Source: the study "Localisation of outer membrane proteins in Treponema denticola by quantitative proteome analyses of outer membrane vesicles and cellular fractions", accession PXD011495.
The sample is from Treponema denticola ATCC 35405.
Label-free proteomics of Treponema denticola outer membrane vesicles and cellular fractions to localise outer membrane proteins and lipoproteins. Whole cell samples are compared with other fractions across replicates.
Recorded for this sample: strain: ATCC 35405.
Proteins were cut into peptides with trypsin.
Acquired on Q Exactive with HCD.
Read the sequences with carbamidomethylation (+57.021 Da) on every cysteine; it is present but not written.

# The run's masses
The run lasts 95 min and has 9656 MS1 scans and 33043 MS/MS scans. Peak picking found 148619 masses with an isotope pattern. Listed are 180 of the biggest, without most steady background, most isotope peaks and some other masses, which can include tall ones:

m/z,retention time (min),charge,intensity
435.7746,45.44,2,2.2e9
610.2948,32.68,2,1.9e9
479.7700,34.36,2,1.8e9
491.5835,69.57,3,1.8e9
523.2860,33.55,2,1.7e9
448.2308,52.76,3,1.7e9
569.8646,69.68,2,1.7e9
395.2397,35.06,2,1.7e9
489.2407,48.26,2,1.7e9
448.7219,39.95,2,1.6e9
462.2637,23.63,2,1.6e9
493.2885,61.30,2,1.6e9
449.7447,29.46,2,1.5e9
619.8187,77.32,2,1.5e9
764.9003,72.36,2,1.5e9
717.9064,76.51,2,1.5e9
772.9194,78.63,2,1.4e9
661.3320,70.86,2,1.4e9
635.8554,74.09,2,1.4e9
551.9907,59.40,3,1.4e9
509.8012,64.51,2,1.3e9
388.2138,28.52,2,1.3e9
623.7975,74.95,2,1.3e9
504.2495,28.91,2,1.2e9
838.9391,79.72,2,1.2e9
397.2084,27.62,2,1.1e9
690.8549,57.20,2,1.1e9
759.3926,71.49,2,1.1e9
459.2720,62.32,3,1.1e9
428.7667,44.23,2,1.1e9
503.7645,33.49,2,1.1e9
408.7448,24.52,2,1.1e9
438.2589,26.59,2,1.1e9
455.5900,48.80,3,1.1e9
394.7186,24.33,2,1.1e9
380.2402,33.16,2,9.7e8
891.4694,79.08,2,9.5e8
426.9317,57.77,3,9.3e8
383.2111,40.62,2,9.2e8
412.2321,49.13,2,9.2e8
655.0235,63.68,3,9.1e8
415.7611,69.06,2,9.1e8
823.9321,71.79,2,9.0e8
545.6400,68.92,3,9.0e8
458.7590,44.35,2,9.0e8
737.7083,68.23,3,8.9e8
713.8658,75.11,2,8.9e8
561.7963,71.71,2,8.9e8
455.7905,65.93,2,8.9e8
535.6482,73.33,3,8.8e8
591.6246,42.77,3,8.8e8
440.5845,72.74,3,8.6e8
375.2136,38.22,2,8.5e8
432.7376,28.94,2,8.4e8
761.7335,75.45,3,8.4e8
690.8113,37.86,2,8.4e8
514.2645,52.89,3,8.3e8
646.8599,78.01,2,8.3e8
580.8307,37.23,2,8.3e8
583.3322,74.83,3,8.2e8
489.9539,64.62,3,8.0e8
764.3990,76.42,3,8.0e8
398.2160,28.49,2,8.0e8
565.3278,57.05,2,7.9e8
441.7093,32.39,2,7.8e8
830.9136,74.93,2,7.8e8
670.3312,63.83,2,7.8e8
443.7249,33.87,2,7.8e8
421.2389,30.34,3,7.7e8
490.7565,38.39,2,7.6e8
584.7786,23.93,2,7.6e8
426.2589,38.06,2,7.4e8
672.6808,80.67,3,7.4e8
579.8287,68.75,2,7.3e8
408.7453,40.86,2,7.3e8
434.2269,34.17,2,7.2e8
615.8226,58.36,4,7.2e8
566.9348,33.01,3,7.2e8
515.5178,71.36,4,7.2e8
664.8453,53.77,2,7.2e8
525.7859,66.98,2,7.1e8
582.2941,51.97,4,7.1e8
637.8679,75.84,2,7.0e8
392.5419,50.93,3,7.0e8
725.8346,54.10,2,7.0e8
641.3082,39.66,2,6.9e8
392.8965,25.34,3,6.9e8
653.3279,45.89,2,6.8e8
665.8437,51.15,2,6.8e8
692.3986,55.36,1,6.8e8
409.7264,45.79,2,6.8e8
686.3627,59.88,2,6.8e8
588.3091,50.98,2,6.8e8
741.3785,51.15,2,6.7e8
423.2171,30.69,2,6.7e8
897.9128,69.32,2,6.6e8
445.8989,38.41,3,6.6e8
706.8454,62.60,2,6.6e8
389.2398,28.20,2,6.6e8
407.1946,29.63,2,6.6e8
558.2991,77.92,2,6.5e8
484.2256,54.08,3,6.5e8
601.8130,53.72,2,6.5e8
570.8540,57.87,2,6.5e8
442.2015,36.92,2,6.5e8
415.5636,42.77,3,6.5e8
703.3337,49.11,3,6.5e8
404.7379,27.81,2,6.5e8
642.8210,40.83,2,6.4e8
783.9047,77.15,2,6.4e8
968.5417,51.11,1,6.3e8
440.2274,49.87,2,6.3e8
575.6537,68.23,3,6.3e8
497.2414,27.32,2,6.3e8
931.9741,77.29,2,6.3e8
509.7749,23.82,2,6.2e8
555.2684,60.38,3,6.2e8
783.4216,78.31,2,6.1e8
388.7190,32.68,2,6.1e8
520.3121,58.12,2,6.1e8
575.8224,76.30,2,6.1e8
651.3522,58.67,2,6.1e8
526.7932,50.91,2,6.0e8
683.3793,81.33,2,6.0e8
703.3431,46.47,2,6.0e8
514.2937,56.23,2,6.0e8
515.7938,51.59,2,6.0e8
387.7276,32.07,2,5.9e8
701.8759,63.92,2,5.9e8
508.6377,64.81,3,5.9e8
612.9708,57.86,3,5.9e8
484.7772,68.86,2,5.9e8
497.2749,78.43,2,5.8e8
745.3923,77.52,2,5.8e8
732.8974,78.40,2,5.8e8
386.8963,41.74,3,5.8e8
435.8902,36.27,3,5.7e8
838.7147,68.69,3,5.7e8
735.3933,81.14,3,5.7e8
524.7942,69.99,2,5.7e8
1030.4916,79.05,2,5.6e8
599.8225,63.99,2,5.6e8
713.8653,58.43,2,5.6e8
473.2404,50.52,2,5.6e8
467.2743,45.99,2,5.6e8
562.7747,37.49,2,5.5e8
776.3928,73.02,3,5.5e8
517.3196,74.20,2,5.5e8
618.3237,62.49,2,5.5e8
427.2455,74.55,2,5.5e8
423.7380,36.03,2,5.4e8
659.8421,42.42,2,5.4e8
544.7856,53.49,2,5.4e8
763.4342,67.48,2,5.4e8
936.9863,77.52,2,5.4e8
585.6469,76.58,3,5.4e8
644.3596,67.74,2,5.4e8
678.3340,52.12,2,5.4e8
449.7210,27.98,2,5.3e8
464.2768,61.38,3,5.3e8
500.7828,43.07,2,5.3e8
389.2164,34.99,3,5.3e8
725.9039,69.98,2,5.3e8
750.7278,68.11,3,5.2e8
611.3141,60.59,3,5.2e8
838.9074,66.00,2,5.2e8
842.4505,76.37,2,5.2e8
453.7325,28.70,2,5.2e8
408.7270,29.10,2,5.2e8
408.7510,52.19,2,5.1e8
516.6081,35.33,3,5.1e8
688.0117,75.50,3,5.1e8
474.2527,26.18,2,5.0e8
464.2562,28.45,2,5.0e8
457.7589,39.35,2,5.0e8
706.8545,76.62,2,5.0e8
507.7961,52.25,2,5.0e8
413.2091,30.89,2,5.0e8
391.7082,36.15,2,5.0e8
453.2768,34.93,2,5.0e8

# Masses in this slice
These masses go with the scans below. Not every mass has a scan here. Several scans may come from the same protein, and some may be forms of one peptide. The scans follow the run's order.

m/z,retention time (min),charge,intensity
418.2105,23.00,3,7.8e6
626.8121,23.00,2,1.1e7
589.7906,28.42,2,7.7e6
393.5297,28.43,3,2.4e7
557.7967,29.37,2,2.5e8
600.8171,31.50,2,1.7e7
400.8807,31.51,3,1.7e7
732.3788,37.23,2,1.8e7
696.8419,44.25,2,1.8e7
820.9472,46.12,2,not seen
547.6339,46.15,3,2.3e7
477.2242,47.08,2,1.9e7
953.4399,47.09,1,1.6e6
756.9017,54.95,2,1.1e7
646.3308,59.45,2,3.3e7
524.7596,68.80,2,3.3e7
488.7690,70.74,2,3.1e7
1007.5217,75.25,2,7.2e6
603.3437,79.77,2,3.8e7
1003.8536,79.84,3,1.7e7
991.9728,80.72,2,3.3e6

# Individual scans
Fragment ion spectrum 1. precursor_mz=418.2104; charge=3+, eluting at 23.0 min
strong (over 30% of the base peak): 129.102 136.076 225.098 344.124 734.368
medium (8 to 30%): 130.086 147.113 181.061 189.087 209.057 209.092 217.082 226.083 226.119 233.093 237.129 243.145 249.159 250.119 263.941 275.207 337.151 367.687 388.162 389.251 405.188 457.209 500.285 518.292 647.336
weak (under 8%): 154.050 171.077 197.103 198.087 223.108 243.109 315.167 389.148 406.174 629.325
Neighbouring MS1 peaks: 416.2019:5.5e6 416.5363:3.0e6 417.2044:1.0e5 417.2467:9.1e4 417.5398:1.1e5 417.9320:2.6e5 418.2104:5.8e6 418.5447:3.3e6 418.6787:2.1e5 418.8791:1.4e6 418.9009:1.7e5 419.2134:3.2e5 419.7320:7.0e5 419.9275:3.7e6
What each peak is: y1 +K at 147.113, y2 +K at 275.207, y3 +N at 389.251, y4 +E at 518.292, y5 +E at 647.336, y6 +S at 734.368, y6^2 at 367.687, b2 +QN at 243.109, b3 +Y at 406.174, y1-18 at 129.102, y1-17 at 130.086, y4-18 at 500.285, y5-18 at 629.325, y5-18^2 at 315.167, b2-18 at 225.098, b2-17 at 226.083, b3-18 at 388.162, b3-17 at 389.148, internal SE-28 at 189.087, internal SE at 217.082, internal NK at 243.145, Imm-Y at 136.076
Best hit: QNYISEENKK
Confidence in the match: 99%
Source protein: Orotate phosphoribosyltransferase (pyrE, Q73NZ9)

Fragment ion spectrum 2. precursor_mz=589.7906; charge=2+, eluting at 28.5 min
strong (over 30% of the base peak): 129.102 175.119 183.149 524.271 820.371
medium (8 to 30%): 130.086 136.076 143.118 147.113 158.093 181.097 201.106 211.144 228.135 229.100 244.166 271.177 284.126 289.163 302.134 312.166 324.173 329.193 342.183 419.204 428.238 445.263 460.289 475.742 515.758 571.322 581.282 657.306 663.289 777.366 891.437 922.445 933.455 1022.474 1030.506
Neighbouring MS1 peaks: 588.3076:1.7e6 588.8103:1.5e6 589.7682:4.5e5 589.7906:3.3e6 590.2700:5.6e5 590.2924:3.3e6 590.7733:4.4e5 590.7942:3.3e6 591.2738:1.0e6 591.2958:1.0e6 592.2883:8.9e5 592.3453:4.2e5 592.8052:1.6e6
What each peak is: y1 +R at 175.119, y3 +NR at 445.263, y6^2 +YND at 419.204, y7^2 +I at 475.742, y8^2 +P at 524.271, b2 +MP at 229.100, b3 +I at 342.183, y1-17 at 158.093, y3-17 at 428.238, y5-17 at 657.306, y6-17 at 820.371, y7-17 at 933.455, y8-17 at 1030.506, y8-17^2 at 515.758, b3-18 at 324.173, a2 at 201.106, precursor-17^2 at 581.282, internal PI-28 at 183.149, internal PI at 211.144, Imm-Y at 136.076
Best hit: MPIYNDNRR
Confidence in the match: 99%
Source protein: Orotate phosphoribosyltransferase (pyrE, Q73NZ9)

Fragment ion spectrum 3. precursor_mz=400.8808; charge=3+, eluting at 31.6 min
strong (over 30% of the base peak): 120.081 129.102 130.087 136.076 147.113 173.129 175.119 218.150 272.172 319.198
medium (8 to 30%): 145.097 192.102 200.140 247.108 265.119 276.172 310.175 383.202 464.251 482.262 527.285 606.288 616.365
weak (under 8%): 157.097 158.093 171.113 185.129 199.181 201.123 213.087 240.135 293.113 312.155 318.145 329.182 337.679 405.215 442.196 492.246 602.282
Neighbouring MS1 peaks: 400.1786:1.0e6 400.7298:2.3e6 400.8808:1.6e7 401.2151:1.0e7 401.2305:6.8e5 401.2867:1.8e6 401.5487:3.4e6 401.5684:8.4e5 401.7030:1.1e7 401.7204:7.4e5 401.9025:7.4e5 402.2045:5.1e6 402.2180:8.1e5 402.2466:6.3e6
What each peak is: y1 +K at 147.113, y2 +A at 218.150, y3 +T at 319.198, y4 +Y at 482.262, y9^2 at 527.285, b2 +FK at 276.172, b3 +E at 405.215, b4 +S at 492.246, b5 +N at 606.288, y1-18 at 129.102, y1-17 at 130.087, y2-18 at 200.140, y2-17 at 201.123, y4-18 at 464.251, internal YT-18 at 247.108, internal YT at 265.119, Imm-F at 120.081, Imm-Y at 136.076
Best hit: FKESNIYTAK
Confidence in the match: 99%
Source protein: Uncharacterized protein (TDE_1944, Q73LC1)

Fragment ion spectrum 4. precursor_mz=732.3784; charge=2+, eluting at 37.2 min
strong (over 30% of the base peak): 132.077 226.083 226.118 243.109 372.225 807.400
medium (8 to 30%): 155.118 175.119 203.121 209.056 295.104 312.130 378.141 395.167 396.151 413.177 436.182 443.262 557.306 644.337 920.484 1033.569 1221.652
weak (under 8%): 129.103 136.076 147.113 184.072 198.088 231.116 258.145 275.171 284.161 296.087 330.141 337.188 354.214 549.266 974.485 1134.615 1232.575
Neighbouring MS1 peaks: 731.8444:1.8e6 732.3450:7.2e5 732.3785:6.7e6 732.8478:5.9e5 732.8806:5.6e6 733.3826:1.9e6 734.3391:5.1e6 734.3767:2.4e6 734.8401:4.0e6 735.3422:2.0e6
What each peak is: y1 +K at 147.113, y2 +Q at 275.171, y3 +P at 372.225, y4 +A at 443.262, y5 +N at 557.306, y6 +S at 644.337, y7 +Y at 807.400, y8 +I at 920.484, y9 +I at 1033.569, y10 +T at 1134.615, y11 +S at 1221.652, b2 +NQ at 243.109, b3 +S at 330.141, y1-18 at 129.103, y2-17 at 258.145, y3-18 at 354.214, b2-17 at 226.083, b3-18 at 312.130, b4-18 at 413.177, internal PQ at 226.118, internal YSNA at 436.182, Imm-Y at 136.076
Best hit: NQSTIIYSNAPQK
Confidence in the match: 99%
Source protein: Uncharacterized protein (TDE_1944, Q73LC1)

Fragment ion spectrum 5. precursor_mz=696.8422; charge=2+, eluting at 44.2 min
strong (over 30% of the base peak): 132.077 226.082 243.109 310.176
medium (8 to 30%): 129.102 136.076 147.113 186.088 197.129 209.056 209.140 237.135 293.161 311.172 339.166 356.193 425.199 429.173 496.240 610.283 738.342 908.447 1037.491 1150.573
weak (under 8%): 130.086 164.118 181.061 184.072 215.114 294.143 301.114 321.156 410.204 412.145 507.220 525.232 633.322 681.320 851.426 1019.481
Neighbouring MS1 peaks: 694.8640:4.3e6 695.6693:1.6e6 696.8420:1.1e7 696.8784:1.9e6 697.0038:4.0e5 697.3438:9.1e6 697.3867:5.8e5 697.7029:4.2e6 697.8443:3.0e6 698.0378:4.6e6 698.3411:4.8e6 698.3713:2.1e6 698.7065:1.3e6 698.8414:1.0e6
What each peak is: y1 +K at 147.113, y2 +Y at 310.176, y3 +D at 425.199, y4 +A at 496.240, y5 +N at 610.283, y6 +A at 681.320, y7 +G at 738.342, y8 +L at 851.426, y9 +G at 908.447, y10 +E at 1037.491, y11 +I at 1150.573, b2 +NQ at 243.109, b3 +I at 356.193, y1-18 at 129.102, y1-17 at 130.086, y10-18 at 1019.481, b2-17 at 226.082, b3-17 at 339.166, b5-17 at 525.232, a2 at 215.114, internal AN at 186.088, internal NAD at 301.114, Imm-Y at 136.076
Best hit: NQIEGLGANADYK
Confidence in the match: 99%
Source protein: Orotate phosphoribosyltransferase (pyrE, Q73NZ9)

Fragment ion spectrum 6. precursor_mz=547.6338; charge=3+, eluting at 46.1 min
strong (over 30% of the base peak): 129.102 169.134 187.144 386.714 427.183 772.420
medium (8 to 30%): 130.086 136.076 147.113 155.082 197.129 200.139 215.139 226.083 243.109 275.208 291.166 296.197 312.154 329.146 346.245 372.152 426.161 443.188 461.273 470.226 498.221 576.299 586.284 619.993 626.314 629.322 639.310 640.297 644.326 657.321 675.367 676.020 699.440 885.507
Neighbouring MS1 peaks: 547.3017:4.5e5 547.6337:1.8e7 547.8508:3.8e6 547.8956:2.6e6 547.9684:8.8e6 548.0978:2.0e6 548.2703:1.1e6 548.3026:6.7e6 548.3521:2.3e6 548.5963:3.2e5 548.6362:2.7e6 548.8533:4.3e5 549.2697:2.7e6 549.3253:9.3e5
What each peak is: y1 +K at 147.113, y2 +K at 275.208, y3 +A at 346.245, y4 +D at 461.273, y5 +D at 576.299, y6 +V at 675.367, y7 +P at 772.420, y7^2 at 386.714, y8 +I at 885.507, b2 +TL at 215.139, b5 +NQE at 586.284, b6 +A at 657.321, y1-18 at 129.102, y1-17 at 130.086, b2-18 at 197.129, b3-17 at 312.154, b6-18 at 639.310, b6-17 at 640.297, a2 at 187.144, a6 at 629.322, internal AK at 200.139, internal NQ at 243.109, internal QEA at 329.146, internal NQE at 372.152, internal PVDD at 427.183, internal NQEA at 443.188, internal PVDDA at 498.221, internal PVDDAK at 626.314
Best hit: TLNQEAVIPVDDAKK
Confidence in the match: 99%
Source protein: Uncharacterized protein (TDE_1944, Q73LC1)

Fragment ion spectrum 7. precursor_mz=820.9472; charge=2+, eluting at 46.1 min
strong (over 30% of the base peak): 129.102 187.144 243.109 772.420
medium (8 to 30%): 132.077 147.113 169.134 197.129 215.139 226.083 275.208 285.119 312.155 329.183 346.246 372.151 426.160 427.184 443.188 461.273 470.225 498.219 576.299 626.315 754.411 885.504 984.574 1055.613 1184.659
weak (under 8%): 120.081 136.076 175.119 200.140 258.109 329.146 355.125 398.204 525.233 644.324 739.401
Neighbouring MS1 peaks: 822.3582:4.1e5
Same neutral mass as scan 6, at another charge and at about the same time. Shared peaks include scan 6's b2, y1, y2, y3, y4, y5, y7 and y8.
What each peak is: y1 +K at 147.113, y2 +K at 275.208, y3 +A at 346.246, y4 +D at 461.273, y5 +D at 576.299, y7 +PV at 772.420, y8 +I at 885.504, y9 +V at 984.574, y10 +A at 1055.613, y11 +E at 1184.659, b2 +TL at 215.139, b3 +N at 329.183, y1-18 at 129.102, y7-18 at 754.411, b2-18 at 197.129, b3-17 at 312.155, a2 at 187.144, internal AK at 200.140, internal NQ at 243.109, internal QE at 258.109, internal QEA at 329.146, internal NQE at 372.151, internal PVDD at 427.184, internal NQEA at 443.188, internal PVDDA at 498.219, internal PVDDAK at 626.315
Best hit: TLNQEAVIPVDDAKK
Confidence in the match: 99%
Source protein: Uncharacterized protein (TDE_1944, Q73LC1)

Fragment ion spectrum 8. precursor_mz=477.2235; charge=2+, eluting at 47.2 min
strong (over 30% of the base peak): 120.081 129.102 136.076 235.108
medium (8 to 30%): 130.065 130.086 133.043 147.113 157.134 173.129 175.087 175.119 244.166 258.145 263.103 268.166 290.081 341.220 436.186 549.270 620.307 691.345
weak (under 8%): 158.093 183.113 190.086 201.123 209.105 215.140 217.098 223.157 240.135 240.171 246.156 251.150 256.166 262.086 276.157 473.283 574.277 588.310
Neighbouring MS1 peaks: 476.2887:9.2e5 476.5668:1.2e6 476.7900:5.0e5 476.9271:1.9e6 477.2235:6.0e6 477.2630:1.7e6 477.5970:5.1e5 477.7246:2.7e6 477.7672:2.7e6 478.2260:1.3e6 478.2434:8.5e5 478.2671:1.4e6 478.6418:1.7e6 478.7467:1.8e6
What each peak is: y1 +K at 147.113, y2 +E at 276.157, y3 +C at 436.186, y4 +L at 549.270, y5 +A at 620.307, y6 +A at 691.345, b2 +DF at 263.103, y1-18 at 129.102, y1-17 at 130.086, y2-18 at 258.145, a2 at 235.108, internal AAL at 256.166, internal CE-28 at 262.086, internal CE at 290.081, Imm-F at 120.081, Imm-C(cam) at 133.043
Best hit: DFAALCEK
Confidence in the match: 99%
Source protein: Uncharacterized protein (TDE_1944, Q73LC1)

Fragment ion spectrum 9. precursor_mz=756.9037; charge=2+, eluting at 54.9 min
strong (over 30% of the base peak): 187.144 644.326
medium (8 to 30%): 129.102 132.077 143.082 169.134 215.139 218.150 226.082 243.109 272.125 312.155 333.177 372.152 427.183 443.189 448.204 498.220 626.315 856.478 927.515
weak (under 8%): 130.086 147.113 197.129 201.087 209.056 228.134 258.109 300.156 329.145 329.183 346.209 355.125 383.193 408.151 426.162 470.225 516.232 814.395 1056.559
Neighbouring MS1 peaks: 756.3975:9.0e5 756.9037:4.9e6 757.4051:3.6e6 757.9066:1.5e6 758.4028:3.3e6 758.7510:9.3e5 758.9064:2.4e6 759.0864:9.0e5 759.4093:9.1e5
Relative to scan 6, this peptide measures about 128.09 Da lighter. Shared peaks include scan 6's b2 and y1. Shifted by that mass: scan 6's y5 to 448.204 (y4 here), y7 to 644.326 (y6 here).
What each peak is: y1 +K at 147.113, y2 +A at 218.150, y3 +D at 333.177, y4 +D at 448.204, y6 +PV at 644.326, y8 +VI at 856.478, y9 +A at 927.515, y10 +E at 1056.559, b2 +TL at 215.139, b3 +N at 329.183, y1-18 at 129.102, y1-17 at 130.086, y6-18 at 626.315, b2-18 at 197.129, b3-17 at 312.155, a2 at 187.144, internal EA at 201.087, internal LN at 228.134, internal NQ at 243.109, internal QE at 258.109, internal EAV at 300.156, internal QEA at 329.145, internal NQE at 372.152, internal PVDD at 427.183, internal NQEA at 443.189, internal PVDDA at 498.220
Best hit: TLNQEAVIPVDDAK
Confidence in the match: 99%
Source protein: Uncharacterized protein (TDE_1944, Q73LC1)

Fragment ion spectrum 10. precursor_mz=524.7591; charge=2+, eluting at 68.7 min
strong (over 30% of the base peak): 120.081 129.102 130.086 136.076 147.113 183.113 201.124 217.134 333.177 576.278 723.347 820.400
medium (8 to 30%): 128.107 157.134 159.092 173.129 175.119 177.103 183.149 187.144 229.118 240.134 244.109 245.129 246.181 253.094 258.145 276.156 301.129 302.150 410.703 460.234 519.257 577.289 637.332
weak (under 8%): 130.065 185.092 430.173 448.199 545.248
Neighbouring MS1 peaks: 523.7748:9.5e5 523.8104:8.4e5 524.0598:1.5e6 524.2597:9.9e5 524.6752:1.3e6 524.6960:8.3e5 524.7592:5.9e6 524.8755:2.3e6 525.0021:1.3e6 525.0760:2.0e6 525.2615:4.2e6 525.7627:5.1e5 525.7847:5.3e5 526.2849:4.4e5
What each peak is: y1 +K at 147.113, y2 +E at 276.156, y3 +G at 333.177, y4 +W at 519.257, y5 +G at 576.278, y6 +F at 723.347, y7 +P at 820.400, y7^2 at 410.703, b2 +LD at 229.118, y1-18 at 129.102, y1-17 at 130.086, y2-18 at 258.145, a2 at 201.124, internal PF-28 at 217.134, internal GW at 244.109, internal PF at 245.129, internal GWG at 301.129, internal PFG at 302.150, internal GWGE at 430.173, internal FGWG at 448.199, internal PFGWG at 545.248, Imm-F at 120.081, Imm-W at 159.092
Best hit: LDPFGWGEK
Confidence in the match: 99%
Source protein: Orotate phosphoribosyltransferase (pyrE, Q73NZ9)

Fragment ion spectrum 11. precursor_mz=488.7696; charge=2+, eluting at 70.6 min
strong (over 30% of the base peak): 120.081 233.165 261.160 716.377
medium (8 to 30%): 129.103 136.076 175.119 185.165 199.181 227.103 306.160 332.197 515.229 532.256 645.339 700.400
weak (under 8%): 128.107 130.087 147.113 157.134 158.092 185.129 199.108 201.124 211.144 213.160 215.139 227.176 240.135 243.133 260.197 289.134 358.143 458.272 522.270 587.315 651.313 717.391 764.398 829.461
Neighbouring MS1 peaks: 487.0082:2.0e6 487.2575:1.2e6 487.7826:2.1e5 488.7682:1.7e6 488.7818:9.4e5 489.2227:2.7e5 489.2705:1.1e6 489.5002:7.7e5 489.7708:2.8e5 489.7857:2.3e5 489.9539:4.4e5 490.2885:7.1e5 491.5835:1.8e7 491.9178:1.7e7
What each peak is: y1 +R at 175.119, y2 +M at 306.160, y4 +PE at 532.256, y5 +L at 645.339, y6 +A at 716.377, y7 +L at 829.461, b2 +FL at 261.160, b3 +A at 332.197, y1-17 at 158.092, y2-17 at 289.134, y4-17 at 515.229, a2 at 233.165, internal LA-28 at 157.134, internal LA at 185.129, internal PE-28 at 199.108, internal LP at 211.144, internal PE at 227.103, internal PEM at 358.143, Imm-F at 120.081
Best hit: FLALPEMR
Confidence in the match: 99%
Source protein: Orotate phosphoribosyltransferase (pyrE, Q73NZ9)

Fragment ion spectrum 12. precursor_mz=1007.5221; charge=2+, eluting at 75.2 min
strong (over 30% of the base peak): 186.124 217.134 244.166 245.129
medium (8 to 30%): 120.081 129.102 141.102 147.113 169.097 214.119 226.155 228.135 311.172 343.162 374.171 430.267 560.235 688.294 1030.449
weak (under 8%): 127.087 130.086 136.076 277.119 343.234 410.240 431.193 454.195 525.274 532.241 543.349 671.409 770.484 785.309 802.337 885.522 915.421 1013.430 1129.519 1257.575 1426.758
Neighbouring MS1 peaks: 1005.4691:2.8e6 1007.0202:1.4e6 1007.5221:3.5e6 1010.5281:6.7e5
What each peak is: no assignments
Best hit: no peptide assigned

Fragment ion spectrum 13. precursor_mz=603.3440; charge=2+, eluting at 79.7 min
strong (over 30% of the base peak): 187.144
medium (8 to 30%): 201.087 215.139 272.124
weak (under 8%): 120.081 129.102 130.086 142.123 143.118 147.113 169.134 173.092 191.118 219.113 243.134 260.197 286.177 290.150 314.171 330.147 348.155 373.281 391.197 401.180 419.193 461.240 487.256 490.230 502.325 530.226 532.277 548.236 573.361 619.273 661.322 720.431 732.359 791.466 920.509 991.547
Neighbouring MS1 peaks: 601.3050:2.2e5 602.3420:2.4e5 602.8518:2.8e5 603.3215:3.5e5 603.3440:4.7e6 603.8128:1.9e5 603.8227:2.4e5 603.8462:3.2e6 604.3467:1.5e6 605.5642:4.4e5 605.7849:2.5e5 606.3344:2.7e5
What each peak is: y1 +K at 147.113, y2 +L at 260.197, y3 +L at 373.281, y4 +E at 502.325, y5 +A at 573.361, y6 +F at 720.431, y7 +A at 791.466, y8 +E at 920.509, y9 +A at 991.547, b2 +TI at 215.139, b3 +A at 286.177, y1-18 at 129.102, y1-17 at 130.086, a2 at 187.144, internal AE-28 at 173.092, internal AF-28 at 191.118, internal AE at 201.087, internal AF at 219.113, internal EL at 243.134, internal AEA at 272.124, internal AFA at 290.150, internal IAE at 314.171, internal EAF-18 at 330.147, internal EAF at 348.155, internal AEAF at 419.193, internal FAEL at 461.240, Imm-F at 120.081
Best hit: TIAEAFAELLK
Confidence in the match: 99%
Source protein: Orotate phosphoribosyltransferase (pyrE, Q73NZ9)

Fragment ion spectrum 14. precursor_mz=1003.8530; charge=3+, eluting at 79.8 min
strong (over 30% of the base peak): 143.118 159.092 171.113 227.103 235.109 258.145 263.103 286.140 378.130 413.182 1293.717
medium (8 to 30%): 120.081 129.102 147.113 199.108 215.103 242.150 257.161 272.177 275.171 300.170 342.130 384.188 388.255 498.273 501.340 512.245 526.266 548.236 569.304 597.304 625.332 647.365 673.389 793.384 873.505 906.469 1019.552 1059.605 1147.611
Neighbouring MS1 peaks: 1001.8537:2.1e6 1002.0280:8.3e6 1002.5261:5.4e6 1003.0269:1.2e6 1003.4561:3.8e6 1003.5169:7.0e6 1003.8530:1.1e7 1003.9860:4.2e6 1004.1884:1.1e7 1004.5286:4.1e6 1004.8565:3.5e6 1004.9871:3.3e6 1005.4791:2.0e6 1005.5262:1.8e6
What each peak is: y1 +K at 147.113, y2 +Q at 275.171, y3 +L at 388.255, y4 +L at 501.340, y6 +GD at 673.389, y8 +SL at 873.505, y10 +SV at 1059.605, y12 +PH at 1293.717, y12^2 at 647.365, b2 +AV at 171.113, b3 +D at 286.140, b5 +FD at 548.236, y1-18 at 129.102, y2-18 at 257.161, y5-17^2 at 300.170, a2 at 143.118, a3 at 258.145, internal PE-28 at 199.108, internal VD at 215.103, internal PE at 227.103, internal DF-28 at 235.109, internal LQ at 242.150, internal DF at 263.103, internal DPE at 342.130, internal DFD at 378.130, internal PEW at 413.182, internal PEWL at 526.266, internal PEWLA at 597.304, Imm-F at 120.081, Imm-W at 159.092
Best hit: AVDFDPEWLAGTATAGIPHSVSLGDLLQK as its M+1 isotope
Confidence in the match: 90%
Source protein: Orotate phosphoribosyltransferase (pyrE, Q73NZ9)

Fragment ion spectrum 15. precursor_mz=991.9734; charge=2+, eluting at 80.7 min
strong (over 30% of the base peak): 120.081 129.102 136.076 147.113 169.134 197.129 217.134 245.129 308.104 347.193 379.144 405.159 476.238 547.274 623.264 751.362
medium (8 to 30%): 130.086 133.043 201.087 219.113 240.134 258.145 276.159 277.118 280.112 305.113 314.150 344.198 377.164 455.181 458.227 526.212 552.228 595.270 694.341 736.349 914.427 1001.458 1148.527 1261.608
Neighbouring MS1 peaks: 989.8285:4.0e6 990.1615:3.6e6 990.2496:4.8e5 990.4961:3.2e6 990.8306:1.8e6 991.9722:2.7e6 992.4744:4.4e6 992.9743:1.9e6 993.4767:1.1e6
What each peak is: y1 +K at 147.113, y2 +E at 276.159, y3 +A at 347.193, y4 +E at 476.238, y5 +A at 547.274, y6 +F at 694.341, y7 +G at 751.362, y8 +Y at 914.427, y9 +S at 1001.458, y10 +F at 1148.527, y11 +I at 1261.608, b2 +VP at 197.129, b3 +F at 344.198, y1-18 at 129.102, y1-17 at 130.086, y2-18 at 258.145, y4-18 at 458.227, a2 at 169.134, internal AE at 201.087, internal PF-28 at 217.134, internal FA at 219.113, internal PF at 245.129, internal FC-28 at 280.112, internal FC at 308.104, internal CFA at 379.144, internal PFC at 405.159, internal FCFA at 526.212, internal PFCF at 552.228, internal PFCFA at 623.264, internal PFCFAI at 736.349, Imm-F at 120.081, Imm-C(cam) at 133.043, Imm-Y at 136.076
Best hit: VPFCFAIFSYGFAEAEK
Confidence in the match: 99%
Source protein: Orotate phosphoribosyltransferase (pyrE, Q73NZ9)

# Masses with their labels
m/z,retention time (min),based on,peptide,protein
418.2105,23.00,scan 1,QNYISEENKK,pyrE
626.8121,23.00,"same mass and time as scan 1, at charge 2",QNYISEENKK,pyrE
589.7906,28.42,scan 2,MPIYNDNRR,pyrE
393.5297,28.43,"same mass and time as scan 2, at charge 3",MPIYNDNRR,pyrE
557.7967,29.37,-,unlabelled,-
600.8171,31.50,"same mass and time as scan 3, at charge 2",FKESNIYTAK,Uncharacterized protein (Q73LC1)
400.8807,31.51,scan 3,FKESNIYTAK,Uncharacterized protein (Q73LC1)
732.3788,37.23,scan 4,NQSTIIYSNAPQK,Uncharacterized protein (Q73LC1)
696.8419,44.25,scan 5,NQIEGLGANADYK,pyrE
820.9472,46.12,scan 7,TLNQEAVIPVDDAKK,Uncharacterized protein (Q73LC1)
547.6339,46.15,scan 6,TLNQEAVIPVDDAKK,Uncharacterized protein (Q73LC1)
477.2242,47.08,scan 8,DFAALCEK,Uncharacterized protein (Q73LC1)
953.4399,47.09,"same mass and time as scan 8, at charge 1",DFAALCEK,Uncharacterized protein (Q73LC1)
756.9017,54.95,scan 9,TLNQEAVIPVDDAK,Uncharacterized protein (Q73LC1)
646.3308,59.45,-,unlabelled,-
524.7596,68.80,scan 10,LDPFGWGEK,pyrE
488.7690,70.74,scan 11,FLALPEMR,pyrE
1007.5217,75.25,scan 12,unlabelled,-
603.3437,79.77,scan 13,TIAEAFAELLK,pyrE
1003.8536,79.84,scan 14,AVDFDPEWLAGTATAGIPHSVSLGDLLQK as its M+1 isotope,pyrE
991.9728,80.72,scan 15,VPFCFAIFSYGFAEAEK,pyrE

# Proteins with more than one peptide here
- Scans 1, 2, 5, 10, 11, 13, 14 and 15: 8 peptides of Orotate phosphoribosyltransferase (pyrE, Q73NZ9). These scans cover residues 45-61, 63-102, 118-130, 161-177, 204-213 and 220-228 of its 234 residues.
- Scans 3, 4, 6, 7, 8 and 9: 5 peptides of Uncharacterized protein (TDE_1944, Q73LC1). These scans cover residues 95-117, 153-167 and 171-178 of its 185 residues.